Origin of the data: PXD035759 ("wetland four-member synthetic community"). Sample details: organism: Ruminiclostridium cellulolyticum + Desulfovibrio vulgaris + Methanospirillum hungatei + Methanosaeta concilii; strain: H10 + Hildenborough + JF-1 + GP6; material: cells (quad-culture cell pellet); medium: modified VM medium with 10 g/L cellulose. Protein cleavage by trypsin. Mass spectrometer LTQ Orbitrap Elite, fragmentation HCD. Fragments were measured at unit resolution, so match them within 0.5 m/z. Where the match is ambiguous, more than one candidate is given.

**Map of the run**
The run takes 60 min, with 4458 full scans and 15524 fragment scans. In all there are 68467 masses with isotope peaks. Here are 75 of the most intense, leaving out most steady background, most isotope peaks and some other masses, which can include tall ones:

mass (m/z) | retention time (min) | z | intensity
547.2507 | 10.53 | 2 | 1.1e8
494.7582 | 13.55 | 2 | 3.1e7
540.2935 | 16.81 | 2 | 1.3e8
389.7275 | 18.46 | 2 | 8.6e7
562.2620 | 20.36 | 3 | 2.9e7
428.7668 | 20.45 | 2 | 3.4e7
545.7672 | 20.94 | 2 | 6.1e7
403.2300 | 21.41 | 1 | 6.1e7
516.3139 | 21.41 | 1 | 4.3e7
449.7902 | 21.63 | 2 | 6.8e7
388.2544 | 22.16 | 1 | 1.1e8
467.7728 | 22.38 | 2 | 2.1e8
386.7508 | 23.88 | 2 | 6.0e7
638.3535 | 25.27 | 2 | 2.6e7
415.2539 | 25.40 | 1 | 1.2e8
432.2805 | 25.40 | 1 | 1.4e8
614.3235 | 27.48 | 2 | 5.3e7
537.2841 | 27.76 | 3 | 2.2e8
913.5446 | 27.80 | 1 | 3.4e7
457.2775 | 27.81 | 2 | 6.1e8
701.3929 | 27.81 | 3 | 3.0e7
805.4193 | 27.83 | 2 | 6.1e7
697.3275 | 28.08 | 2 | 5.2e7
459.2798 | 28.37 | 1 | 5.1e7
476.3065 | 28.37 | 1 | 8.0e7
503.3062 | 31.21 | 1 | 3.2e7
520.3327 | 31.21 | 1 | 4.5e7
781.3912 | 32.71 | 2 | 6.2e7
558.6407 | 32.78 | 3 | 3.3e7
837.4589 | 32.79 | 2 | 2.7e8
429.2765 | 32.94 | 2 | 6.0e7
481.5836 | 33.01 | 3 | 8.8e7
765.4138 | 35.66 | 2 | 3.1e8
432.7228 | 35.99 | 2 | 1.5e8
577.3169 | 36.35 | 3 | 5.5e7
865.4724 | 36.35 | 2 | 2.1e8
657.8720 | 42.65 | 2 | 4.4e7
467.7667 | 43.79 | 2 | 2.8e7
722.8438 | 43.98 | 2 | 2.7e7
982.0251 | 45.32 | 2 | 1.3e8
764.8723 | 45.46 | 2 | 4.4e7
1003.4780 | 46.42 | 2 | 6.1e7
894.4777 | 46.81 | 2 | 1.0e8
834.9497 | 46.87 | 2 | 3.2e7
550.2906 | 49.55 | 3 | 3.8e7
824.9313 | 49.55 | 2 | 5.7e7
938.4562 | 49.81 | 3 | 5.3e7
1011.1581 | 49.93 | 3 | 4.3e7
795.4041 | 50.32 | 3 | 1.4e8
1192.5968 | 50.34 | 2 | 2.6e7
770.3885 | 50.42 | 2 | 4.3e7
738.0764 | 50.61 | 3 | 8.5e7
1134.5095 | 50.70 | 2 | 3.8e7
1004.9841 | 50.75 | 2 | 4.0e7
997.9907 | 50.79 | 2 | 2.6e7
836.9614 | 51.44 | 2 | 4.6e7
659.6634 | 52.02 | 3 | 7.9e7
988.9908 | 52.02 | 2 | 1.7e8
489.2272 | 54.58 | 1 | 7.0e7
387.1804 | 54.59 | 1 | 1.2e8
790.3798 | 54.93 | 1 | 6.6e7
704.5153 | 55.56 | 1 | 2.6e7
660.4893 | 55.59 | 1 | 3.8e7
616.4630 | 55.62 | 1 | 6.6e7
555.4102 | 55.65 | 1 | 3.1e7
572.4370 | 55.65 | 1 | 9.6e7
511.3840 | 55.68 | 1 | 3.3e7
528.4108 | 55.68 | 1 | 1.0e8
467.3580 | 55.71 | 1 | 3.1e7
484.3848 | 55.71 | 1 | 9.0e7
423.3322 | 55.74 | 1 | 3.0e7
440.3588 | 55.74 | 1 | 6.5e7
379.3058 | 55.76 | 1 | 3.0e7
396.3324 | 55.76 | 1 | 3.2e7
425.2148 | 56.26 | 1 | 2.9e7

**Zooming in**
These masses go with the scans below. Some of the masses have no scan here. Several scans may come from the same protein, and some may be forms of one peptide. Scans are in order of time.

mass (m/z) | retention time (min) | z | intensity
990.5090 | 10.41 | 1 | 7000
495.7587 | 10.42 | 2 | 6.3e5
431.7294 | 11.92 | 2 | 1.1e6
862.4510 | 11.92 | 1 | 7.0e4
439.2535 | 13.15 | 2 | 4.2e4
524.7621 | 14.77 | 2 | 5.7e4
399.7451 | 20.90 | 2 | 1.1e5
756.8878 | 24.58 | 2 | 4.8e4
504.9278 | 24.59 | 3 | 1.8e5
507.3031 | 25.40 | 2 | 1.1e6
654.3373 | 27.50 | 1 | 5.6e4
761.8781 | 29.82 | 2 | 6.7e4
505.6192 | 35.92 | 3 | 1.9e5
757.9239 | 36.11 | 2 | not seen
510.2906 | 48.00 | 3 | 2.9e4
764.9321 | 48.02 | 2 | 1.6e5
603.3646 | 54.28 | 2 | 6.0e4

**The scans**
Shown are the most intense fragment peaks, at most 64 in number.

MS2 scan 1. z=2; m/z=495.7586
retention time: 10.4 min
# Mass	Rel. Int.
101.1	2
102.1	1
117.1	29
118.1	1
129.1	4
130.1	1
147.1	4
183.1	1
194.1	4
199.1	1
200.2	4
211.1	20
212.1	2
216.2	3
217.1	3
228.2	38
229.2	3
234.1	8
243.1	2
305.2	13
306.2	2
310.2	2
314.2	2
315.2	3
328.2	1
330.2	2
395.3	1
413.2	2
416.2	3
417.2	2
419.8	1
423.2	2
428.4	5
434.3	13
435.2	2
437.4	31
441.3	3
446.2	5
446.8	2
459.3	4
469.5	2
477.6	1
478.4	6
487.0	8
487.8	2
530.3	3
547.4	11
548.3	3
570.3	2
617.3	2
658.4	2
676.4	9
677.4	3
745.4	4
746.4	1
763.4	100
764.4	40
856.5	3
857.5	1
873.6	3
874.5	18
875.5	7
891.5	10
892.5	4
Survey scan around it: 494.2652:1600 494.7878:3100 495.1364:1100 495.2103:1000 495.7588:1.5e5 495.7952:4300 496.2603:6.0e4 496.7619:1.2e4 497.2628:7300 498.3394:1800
Top candidate: VQSEIEASK (confident, 99%)
From: Peptidase M23 (Ccel_2905, B8I899)
Explained peaks: {"y7+": 763.4, "y7+ isotope": 764.4, "b2+": 228.2, "y8-H2O++": 437.4, "b2-NH3+": 211.1, "y8-NH3+": 874.5, "y3+": 305.2, "y4+": 434.3, "y5+": 547.4, "y8+": 891.5, "y6+": 676.4, "precursor-H2O++": 487.0, "y2+": 234.1, "y8-NH3+ isotope": 875.5, "y7-H2O+": 745.4, "a2+": 200.2, "y8+ isotope": 892.5, "y1+": 147.1, "y1-H2O+": 129.1, "y8-H2O+": 873.6, "y5-NH3+": 530.3, "y2-NH3+": 217.1, "y2-H2O+": 216.2, "b3+": 315.2, "y5+ isotope": 548.3, "y6+ isotope": 677.4, "y4+ isotope": 435.2}

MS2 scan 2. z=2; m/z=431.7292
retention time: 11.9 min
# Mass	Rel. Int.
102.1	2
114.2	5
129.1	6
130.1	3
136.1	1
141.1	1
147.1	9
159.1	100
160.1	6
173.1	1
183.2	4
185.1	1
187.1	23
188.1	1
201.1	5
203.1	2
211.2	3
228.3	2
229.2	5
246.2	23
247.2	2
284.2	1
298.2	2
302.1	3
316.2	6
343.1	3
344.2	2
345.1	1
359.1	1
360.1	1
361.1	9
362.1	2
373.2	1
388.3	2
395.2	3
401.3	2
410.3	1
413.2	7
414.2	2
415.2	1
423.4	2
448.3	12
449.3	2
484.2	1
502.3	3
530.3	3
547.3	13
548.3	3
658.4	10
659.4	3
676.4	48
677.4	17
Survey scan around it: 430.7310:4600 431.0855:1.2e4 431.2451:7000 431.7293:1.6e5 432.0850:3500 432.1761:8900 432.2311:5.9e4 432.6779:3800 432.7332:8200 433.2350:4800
Top candidate: SVEVSDVK (confident, 99%)
From: Peptidase M23 (Ccel_2905, B8I899)
Explained peaks: {"a2+": 159.1, "y6+": 676.4, "y2+": 246.2, "b2+": 187.1, "y6+ isotope": 677.4, "y5+": 547.3, "y4+": 448.3, "y6-H2O+": 658.4, "y3+": 361.1, "y1+": 147.1, "b3+": 316.2, "y1-H2O+": 129.1, "y2-NH3+": 229.2, "y5-NH3+": 530.3, "y5+ isotope": 548.3, "b5+": 502.3, "y4+ isotope": 449.3, "y2-H2O+": 228.3, "y3+ isotope": 362.1}

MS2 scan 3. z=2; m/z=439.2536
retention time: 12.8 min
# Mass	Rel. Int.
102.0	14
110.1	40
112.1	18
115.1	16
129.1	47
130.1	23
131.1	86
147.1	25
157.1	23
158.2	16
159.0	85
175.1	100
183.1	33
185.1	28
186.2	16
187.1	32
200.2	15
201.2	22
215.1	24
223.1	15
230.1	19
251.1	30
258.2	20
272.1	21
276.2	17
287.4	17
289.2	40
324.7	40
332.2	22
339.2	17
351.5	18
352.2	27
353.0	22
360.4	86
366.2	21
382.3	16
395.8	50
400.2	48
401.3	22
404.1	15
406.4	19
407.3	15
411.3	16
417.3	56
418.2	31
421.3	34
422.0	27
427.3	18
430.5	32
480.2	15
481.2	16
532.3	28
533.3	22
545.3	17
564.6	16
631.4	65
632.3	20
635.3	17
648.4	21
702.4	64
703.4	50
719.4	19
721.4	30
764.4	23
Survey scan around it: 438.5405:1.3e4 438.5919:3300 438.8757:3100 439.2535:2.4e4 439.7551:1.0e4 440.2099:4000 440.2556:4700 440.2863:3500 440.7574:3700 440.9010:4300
Top candidate: SAAGFIRR (probable, 95%)
From: Ribosome-binding factor A (rbfA, B8I6E8)
Explained peaks: {"y1+": 175.1, "y6++": 360.4, "a2+": 131.1, "b2+": 159.0, "y7++": 395.8, "y5++": 324.7, "precursor-H2O++": 430.5, "y1-H2O+": 157.1, "y5+": 648.4, "y6+": 719.4, "b3+": 230.1}

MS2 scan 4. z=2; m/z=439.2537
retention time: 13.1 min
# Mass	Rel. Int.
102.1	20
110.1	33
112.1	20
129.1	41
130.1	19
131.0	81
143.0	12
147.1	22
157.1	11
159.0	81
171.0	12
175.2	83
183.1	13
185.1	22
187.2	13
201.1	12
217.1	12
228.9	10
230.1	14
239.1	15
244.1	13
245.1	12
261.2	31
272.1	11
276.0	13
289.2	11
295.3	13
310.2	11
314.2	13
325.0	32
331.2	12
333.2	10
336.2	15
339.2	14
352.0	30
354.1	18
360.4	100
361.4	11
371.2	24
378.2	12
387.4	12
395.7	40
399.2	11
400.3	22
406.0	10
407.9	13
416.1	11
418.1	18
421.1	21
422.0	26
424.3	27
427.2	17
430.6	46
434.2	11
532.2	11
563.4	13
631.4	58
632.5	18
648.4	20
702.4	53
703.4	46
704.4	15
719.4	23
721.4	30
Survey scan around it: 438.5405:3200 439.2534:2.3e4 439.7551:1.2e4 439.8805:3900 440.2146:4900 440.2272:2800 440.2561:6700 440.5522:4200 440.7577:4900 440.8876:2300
Same precursor as scan 3 and at about the same time. Recurring here: scan 3's b2+, b3+, y1+, y5+, y5++, y6+, y6++ and y7++.
Top candidate: SAAGFIRR (confident, 99%)
From: Ribosome-binding factor A (rbfA, B8I6E8)
Explained peaks: {"y6++": 360.4, "y1+": 175.2, "b2+": 159.0, "a2+": 131.0, "precursor-H2O++": 430.6, "y7++": 395.7, "y5++": 325.0, "y6+": 719.4, "y5+": 648.4, "y3-NH3+": 427.2, "b3+": 230.1, "y2-NH3+": 314.2, "y2+": 331.2, "y1-H2O+": 157.1, "b5+": 434.2}

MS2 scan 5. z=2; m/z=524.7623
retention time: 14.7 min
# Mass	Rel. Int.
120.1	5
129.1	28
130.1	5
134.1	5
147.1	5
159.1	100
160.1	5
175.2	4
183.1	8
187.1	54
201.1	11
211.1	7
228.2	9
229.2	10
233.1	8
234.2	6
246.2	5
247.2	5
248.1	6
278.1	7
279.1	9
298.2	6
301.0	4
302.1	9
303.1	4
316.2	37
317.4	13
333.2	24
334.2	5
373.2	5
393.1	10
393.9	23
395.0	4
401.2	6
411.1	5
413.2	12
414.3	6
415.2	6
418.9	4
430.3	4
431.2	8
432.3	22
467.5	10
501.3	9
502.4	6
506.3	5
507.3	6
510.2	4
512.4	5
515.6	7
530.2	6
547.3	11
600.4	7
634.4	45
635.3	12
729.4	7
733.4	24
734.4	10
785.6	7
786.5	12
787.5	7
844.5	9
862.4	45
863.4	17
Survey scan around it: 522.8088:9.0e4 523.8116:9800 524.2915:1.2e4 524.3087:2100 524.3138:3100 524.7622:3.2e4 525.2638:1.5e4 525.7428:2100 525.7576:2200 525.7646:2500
Against scan 2, the neutral mass is about 186.07 Da heavier. Shared peaks include that scan's b2+ and b3+. Moved by the same mass: that scan's y1+ to 333.2 (y3+ here), y2+ to 432.3 (y4+ here), y3+ to 547.3 (y5+ here), y4+ to 634.4 (y6+ here), y5+ to 733.4 (y7+ here).
Top candidate: SVEVSDVKAD (confident, 99%)
From: Peptidase M23 (Ccel_2905, B8I899)
Explained peaks: {"a2+": 159.1, "b2+": 187.1, "y6+": 634.4, "y8+": 862.4, "b3+": 316.2, "y7+": 733.4, "y3+": 333.2, "y4+": 432.3, "y8+ isotope": 863.4, "y6+ isotope": 635.3, "y5+": 547.3, "y7+ isotope": 734.4, "b8+": 844.5, "y5-NH3+": 530.2, "b3-H2O+": 298.2, "y1+": 134.1}

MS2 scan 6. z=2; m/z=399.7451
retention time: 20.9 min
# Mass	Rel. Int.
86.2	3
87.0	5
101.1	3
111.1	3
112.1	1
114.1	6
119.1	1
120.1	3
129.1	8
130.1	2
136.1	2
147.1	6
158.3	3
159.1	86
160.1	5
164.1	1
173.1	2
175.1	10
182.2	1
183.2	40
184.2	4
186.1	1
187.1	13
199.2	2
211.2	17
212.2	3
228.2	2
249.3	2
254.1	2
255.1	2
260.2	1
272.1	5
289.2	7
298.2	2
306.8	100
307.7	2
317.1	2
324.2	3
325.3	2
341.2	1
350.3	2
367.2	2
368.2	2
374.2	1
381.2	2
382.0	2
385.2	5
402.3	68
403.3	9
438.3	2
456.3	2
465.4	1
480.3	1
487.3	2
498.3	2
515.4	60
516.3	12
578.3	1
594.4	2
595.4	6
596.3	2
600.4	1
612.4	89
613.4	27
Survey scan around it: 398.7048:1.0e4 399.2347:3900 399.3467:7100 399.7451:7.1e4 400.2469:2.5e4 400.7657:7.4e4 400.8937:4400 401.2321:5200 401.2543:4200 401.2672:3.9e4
Top candidate: SVPLLNR (confident, 99%)
From: Penicillin-binding protein transpeptidase (Ccel_2476, B8I639)
Explained peaks: {"y5++": 306.8, "y5+": 612.4, "a2+": 159.1, "y3+": 402.3, "y4+": 515.4, "y5+ isotope": 613.4, "b2+": 187.1, "y4+ isotope": 516.3, "y1+": 175.1, "y3+ isotope": 403.3, "y2+": 289.2, "y5-NH3+": 595.4, "y2-NH3+": 272.1, "y3-NH3+": 385.2, "immonium L/I": 86.2, "y4-NH3+": 498.3, "y5-NH3+ isotope": 596.3}

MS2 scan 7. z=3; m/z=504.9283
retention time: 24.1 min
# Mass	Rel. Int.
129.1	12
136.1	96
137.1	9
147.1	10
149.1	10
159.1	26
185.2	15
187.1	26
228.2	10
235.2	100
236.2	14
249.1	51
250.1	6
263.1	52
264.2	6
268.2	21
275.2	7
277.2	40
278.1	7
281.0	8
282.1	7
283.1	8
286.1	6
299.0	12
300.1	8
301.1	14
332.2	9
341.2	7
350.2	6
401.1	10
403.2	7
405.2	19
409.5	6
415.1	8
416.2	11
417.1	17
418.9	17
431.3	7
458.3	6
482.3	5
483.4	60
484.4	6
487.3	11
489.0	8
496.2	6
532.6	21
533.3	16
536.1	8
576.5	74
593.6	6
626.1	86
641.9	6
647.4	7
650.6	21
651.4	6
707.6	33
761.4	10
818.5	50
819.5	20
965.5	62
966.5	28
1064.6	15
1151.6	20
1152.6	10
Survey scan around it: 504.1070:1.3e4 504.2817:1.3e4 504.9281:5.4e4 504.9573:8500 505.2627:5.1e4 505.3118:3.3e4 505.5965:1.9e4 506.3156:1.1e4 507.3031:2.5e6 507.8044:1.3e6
Top candidate: VYVSVFGNDEQKK (confident, 99%)
From: Ribosome-binding factor A (rbfA, B8I6E8)
Explained peaks: {"a2+": 235.2, "immonium Y": 136.1, "y11++": 626.1, "y10++": 576.5, "y8+": 965.5, "y8++": 483.4, "b2+": 263.1, "y7+": 818.5, "y12++": 707.6, "y8+ isotope": 966.5, "y7+ isotope": 819.5, "y10+": 1151.6, "y9++": 533.3, "y9+": 1064.6, "y1+": 147.1, "y10+ isotope": 1152.6, "y6+": 761.4, "y5+": 647.4, "y3+": 403.2, "y2+": 275.2, "b4-H2O+": 431.3, "b9-H2O++": 482.3}

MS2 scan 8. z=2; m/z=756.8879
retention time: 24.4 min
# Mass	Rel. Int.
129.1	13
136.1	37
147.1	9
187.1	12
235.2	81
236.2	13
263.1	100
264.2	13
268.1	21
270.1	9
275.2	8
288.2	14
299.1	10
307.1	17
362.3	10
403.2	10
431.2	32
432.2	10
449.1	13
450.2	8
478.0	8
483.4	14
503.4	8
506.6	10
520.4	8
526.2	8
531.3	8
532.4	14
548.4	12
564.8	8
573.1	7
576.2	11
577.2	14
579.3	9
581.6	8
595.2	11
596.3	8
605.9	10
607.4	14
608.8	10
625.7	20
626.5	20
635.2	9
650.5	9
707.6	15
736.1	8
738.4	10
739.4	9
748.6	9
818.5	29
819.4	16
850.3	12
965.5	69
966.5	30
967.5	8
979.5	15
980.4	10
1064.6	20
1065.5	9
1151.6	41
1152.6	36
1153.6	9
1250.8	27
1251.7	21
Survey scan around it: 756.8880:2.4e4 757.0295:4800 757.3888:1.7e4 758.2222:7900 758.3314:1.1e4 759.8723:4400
The same neutral mass as scan 7, in a different charge state and at about the same time. Shared peaks include that scan's y3+, y7+, y8+, y8++, y9+, y10+, y10++ and y12++.
Top candidate: VYVSVFGNDEQKK (confident, 99%)
From: Ribosome-binding factor A (rbfA, B8I6E8)
Explained peaks: {"b2+": 263.1, "a2+": 235.2, "y8+": 965.5, "y10+": 1151.6, "immonium Y": 136.1, "y10+ isotope": 1152.6, "b4-H2O+": 431.2, "y8+ isotope": 966.5, "y7+": 818.5, "y11+": 1250.8, "y11+ isotope": 1251.7, "y9+": 1064.6, "y7+ isotope": 819.4, "y12++": 707.6, "y4+": 532.4, "y8++": 483.4, "y1-H2O+": 129.1, "b4+": 449.1, "b5+": 548.4, "y10++": 576.2, "b3+": 362.3, "y3+": 403.2, "b4-H2O+ isotope": 432.2, "y9+ isotope": 1065.5, "y1+": 147.1, "y2+": 275.2, "a5+": 520.4, "b5-NH3+": 531.3}

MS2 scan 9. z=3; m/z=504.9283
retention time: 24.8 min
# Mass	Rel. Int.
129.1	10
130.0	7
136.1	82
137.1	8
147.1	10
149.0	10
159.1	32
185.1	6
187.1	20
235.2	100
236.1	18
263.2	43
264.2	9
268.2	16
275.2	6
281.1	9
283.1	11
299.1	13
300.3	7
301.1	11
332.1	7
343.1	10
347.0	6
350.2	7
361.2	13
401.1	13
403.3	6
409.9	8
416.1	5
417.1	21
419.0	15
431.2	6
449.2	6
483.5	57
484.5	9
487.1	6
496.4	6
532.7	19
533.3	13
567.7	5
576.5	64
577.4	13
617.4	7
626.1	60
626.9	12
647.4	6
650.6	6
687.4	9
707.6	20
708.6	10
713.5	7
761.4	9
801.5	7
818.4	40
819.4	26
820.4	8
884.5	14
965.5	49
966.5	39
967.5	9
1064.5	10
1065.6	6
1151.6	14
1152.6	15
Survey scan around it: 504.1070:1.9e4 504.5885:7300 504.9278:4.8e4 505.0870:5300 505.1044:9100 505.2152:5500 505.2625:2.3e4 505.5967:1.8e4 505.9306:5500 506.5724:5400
Same precursor as scan 7. Recurring here: that scan's y7+, y8+, y8++, y9+, y10+, y10++, y11++ and y12++.
Top candidate: VYVSVFGNDEQKK (confident, 99%)
From: Ribosome-binding factor A (rbfA, B8I6E8)
Explained peaks: {"a2+": 235.2, "immonium Y": 136.1, "y10++": 576.5, "y11++": 626.1, "y8++": 483.5, "y8+": 965.5, "b2+": 263.2, "y7+": 818.4, "y7+ isotope": 819.4, "y12++": 707.6, "y9++": 532.7, "y10+": 1151.6, "y1+": 147.1, "y1-H2O+": 129.1, "y9+": 1064.5, "y6+": 761.4, "y7++": 409.9, "y7-NH3+": 801.5, "y5+": 647.4, "y9+ isotope": 1065.6, "y3+": 403.3, "b4+": 449.2, "y2+": 275.2, "b4-H2O+": 431.2}

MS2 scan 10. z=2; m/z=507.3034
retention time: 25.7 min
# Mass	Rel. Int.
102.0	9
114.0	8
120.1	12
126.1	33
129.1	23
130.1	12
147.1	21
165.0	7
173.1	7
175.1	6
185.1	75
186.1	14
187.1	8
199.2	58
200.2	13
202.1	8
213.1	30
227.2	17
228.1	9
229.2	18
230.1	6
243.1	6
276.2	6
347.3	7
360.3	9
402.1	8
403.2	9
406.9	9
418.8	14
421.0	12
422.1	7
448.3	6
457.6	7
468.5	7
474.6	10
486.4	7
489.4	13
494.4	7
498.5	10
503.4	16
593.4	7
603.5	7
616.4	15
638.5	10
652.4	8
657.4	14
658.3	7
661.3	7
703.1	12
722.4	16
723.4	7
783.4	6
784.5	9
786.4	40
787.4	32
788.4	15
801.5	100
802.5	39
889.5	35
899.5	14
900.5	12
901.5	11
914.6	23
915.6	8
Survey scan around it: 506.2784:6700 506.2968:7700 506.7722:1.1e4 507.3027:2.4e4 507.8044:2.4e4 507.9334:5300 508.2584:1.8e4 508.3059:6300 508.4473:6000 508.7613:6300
Top candidate: VLGQINLEK (probable, 95%)
From: Penicillin-binding protein transpeptidase (Ccel_2476, B8I639)
Explained peaks: {"y7+": 801.5, "a2+": 185.1, "y7+ isotope": 802.5, "b2+": 213.1, "y8+": 914.6, "y1-H2O+": 129.1, "y1+": 147.1, "y4+": 503.4, "y5+": 616.4, "precursor-H2O++": 498.5, "y8+ isotope": 915.6, "y4-NH3+": 486.4, "b5-NH3+": 494.4, "y4-H2O++": 243.1, "y7-H2O+": 783.4, "y2+": 276.2}

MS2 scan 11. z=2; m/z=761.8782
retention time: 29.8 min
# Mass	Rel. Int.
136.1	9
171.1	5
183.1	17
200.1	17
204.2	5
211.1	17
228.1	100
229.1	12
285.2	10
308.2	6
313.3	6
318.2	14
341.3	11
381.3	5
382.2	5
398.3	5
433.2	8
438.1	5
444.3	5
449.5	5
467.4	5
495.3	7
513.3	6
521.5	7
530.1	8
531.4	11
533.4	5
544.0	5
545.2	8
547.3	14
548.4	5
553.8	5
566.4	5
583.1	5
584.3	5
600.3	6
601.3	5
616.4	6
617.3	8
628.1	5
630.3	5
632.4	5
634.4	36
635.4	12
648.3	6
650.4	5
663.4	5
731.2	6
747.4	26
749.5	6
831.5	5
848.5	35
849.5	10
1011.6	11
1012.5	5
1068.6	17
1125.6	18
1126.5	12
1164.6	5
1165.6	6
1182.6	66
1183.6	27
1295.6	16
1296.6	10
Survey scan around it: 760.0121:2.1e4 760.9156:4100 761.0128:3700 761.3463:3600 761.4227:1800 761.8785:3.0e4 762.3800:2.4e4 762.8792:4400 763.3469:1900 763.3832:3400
Top candidate: LNLGGGYTLSNDNGK (confident, 99%)
From: Penicillin-binding protein transpeptidase (Ccel_2476, B8I639)
Explained peaks: {"b2+": 228.1, "y12+": 1182.6, "y6+": 634.4, "y8+": 848.5, "y12+ isotope": 1183.6, "y7+": 747.4, "y11+": 1125.6, "b2-NH3+": 211.1, "a2+": 200.1, "y10+": 1068.6, "y13+": 1295.6, "y3+": 318.2, "y5+": 547.3, "y11+ isotope": 1126.5, "y6+ isotope": 635.4, "b3+": 341.3, "y9+": 1011.6, "y13+ isotope": 1296.6, "y8+ isotope": 849.5, "immonium Y": 136.1, "y4+": 433.2, "y6-NH3+": 617.3, "b6-NH3+": 495.3, "y13++": 648.3, "y6-H2O+": 616.4, "a3+": 313.3, "y12-NH3+": 1165.6, "y2+": 204.2, "y8-NH3+": 831.5, "b4-NH3+": 381.3, "b4+": 398.3, "y5+ isotope": 548.4, "y12-H2O+": 1164.6, "y9+ isotope": 1012.5}

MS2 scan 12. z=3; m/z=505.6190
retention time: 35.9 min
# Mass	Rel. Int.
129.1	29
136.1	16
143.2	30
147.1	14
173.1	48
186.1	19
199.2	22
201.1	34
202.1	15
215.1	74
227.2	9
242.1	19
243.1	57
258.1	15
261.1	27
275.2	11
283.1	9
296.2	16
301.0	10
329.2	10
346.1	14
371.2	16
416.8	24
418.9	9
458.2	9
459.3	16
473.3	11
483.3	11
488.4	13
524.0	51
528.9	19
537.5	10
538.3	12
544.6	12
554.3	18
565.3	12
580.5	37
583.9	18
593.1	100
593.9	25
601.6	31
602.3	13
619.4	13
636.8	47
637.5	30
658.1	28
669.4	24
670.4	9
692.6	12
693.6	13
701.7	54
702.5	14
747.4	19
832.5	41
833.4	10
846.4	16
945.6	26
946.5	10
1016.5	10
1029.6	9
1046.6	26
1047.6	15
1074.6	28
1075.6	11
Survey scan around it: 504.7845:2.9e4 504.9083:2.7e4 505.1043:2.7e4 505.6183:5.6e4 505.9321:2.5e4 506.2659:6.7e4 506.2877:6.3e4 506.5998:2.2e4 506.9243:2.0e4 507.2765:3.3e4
Top candidate: LEIISLVKENDNK (confident, 99%)
From: Peptidase M23 (Ccel_2905, B8I899)
Explained peaks: {"a2+": 215.1, "b2+": 243.1, "y12++": 701.7, "y9++": 524.0, "y11++": 636.8, "y10++": 580.5, "y1-H2O+": 129.1, "y2+": 261.1, "y9+": 1046.6, "b6+": 669.4, "y6+": 747.4, "y7+": 846.4, "y9+ isotope": 1047.6, "y1+": 147.1, "y5+": 619.4, "b5-H2O+": 538.3, "b6+ isotope": 670.4, "y7+++": 283.1}

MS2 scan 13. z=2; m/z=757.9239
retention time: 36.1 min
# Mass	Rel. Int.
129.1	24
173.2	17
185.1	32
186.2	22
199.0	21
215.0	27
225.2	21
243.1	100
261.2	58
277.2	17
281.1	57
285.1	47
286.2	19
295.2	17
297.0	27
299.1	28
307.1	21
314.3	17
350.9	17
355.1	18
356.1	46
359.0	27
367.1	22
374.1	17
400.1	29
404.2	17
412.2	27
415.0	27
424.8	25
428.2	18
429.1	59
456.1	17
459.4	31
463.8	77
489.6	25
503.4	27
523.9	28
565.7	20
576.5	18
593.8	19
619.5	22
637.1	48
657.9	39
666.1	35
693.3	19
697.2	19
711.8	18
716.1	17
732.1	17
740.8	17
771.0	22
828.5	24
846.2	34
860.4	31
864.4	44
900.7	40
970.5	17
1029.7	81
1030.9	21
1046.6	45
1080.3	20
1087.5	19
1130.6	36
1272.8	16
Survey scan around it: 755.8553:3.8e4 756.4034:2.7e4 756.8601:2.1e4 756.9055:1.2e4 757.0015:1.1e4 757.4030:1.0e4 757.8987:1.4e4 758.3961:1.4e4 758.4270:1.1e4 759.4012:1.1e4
The same neutral mass as scan 12, at another charge and at about the same time. Recurring here: that scan's b2+, y2+, y7+, y9+, y9++ and y11++.
Top candidate: LEIISLVKENDNK (confident, 98%)
From: Peptidase M23 (Ccel_2905, B8I899)
Explained peaks: {"b2+": 243.1, "y2+": 261.2, "y11++": 637.1, "b3+": 356.1, "y9+": 1046.6, "y7+": 846.2, "y9++": 523.9, "y1-H2O+": 129.1, "b2-H2O+": 225.2, "y6++": 374.1, "y11+": 1272.8}

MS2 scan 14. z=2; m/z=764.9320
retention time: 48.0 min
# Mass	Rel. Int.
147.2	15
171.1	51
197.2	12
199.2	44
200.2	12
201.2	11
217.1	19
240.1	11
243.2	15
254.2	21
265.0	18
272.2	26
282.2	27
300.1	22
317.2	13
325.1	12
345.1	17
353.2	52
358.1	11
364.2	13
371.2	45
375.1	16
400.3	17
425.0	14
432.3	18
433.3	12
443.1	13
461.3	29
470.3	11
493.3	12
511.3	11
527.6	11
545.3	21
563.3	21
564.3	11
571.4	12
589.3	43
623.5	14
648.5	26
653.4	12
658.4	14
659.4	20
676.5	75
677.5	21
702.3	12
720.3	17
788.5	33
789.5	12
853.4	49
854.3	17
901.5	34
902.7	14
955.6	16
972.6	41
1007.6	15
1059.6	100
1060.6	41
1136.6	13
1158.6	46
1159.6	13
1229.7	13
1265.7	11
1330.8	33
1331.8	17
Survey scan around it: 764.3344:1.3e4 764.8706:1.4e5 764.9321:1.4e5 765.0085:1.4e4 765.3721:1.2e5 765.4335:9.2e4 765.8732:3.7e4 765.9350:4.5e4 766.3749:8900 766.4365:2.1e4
Top candidate: VVTAVSALENIDGIK (confident, 99%)
From: Penicillin-binding protein transpeptidase (Ccel_2476, B8I639)
Explained peaks: {"y10+": 1059.6, "b4-H2O+": 353.2, "a2+": 171.1, "y11+": 1158.6, "b4+": 371.2, "b2+": 199.2, "y9+": 972.6, "y10+ isotope": 1060.6, "y8+": 901.5, "y7+": 788.5, "y13+": 1330.8, "b3-H2O+": 282.2, "a3+": 272.2, "b3+": 300.1, "y5+": 545.3, "y6+": 659.4, "y4+": 432.3, "y13+ isotope": 1331.8, "y1+": 147.2, "y2-NH3+": 243.2, "y8+ isotope": 902.7, "y3+": 317.2, "y12+": 1229.7, "y11+ isotope": 1159.6, "y7+ isotope": 789.5, "b5+": 470.3}

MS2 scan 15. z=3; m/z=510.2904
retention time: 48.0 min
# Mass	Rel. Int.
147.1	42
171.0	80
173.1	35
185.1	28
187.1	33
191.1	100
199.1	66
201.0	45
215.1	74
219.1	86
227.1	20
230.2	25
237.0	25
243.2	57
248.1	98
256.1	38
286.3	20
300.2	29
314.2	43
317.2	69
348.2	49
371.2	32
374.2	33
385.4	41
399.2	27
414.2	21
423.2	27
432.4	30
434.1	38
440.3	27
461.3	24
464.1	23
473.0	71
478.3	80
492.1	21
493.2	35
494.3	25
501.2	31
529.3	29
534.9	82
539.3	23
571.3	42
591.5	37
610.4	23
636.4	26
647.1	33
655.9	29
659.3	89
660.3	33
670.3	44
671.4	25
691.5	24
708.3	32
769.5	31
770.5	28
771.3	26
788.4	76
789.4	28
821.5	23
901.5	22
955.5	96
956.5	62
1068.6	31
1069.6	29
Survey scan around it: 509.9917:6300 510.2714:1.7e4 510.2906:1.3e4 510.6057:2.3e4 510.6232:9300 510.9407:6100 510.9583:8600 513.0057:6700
The same neutral mass as scan 14, at another charge and at about the same time. Recurring here: scan 14's b2+, b3+, y1+, y3+, y4+, y6+, y7+ and y8+.
Top candidate: VVTAVSALENIDGIK (confident, 99%)
From: Penicillin-binding protein transpeptidase (Ccel_2476, B8I639)
Explained peaks: {"y6+": 659.3, "a2+": 171.0, "y7+": 788.4, "y3+": 317.2, "b2+": 199.1, "y1+": 147.1, "b10++": 493.2, "y6+ isotope": 660.3, "b4+ or b8++": 371.2, "y4+": 432.4, "b3+": 300.2, "a6+": 529.3, "y7+ isotope": 789.4, "b7-H2O+": 610.4, "b6-H2O+": 539.3, "y8+": 901.5, "y4-H2O+": 414.2}

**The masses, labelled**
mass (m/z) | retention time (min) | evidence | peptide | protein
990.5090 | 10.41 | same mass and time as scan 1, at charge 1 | VQSEIEASK | Peptidase M23 (B8I899)
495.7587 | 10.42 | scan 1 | VQSEIEASK | Peptidase M23 (B8I899)
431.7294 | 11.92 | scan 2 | SVEVSDVK | Peptidase M23 (B8I899)
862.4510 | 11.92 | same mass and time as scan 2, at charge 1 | SVEVSDVK | Peptidase M23 (B8I899)
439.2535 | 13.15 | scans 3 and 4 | SAAGFIRR | rbfA
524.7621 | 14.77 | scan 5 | SVEVSDVKAD | Peptidase M23 (B8I899)
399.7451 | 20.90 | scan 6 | SVPLLNR | Penicillin-binding protein transpeptidase (B8I639)
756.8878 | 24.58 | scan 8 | VYVSVFGNDEQKK | rbfA
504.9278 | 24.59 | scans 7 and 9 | VYVSVFGNDEQKK | rbfA
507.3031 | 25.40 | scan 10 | VLGQINLEK | Penicillin-binding protein transpeptidase (B8I639)
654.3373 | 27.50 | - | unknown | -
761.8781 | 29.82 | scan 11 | LNLGGGYTLSNDNGK | Penicillin-binding protein transpeptidase (B8I639)
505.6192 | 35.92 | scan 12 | LEIISLVKENDNK | Peptidase M23 (B8I899)
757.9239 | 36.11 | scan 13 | LEIISLVKENDNK | Peptidase M23 (B8I899)
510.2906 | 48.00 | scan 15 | VVTAVSALENIDGIK | Penicillin-binding protein transpeptidase (B8I639)
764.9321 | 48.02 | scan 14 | VVTAVSALENIDGIK | Penicillin-binding protein transpeptidase (B8I639)
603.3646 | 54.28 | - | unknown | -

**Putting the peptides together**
- Scans 1, 2, 5, 12 and 13: 4 peptides of Peptidase M23 (Ccel_2905, B8I899). These scans cover residues 80-89, 143-155 and 202-210 of its 375 residues.
- Scans 3, 4, 7, 8 and 9: 2 peptides of Ribosome-binding factor A (rbfA, B8I6E8). These scans cover residues 49-61 and 69-76 of its 117 residues.
- Scans 6, 10, 11, 14 and 15: 4 peptides of Penicillin-binding protein transpeptidase (Ccel_2476, B8I639). These scans cover residues 197-203, 217-231 and 241-264 of its 471 residues.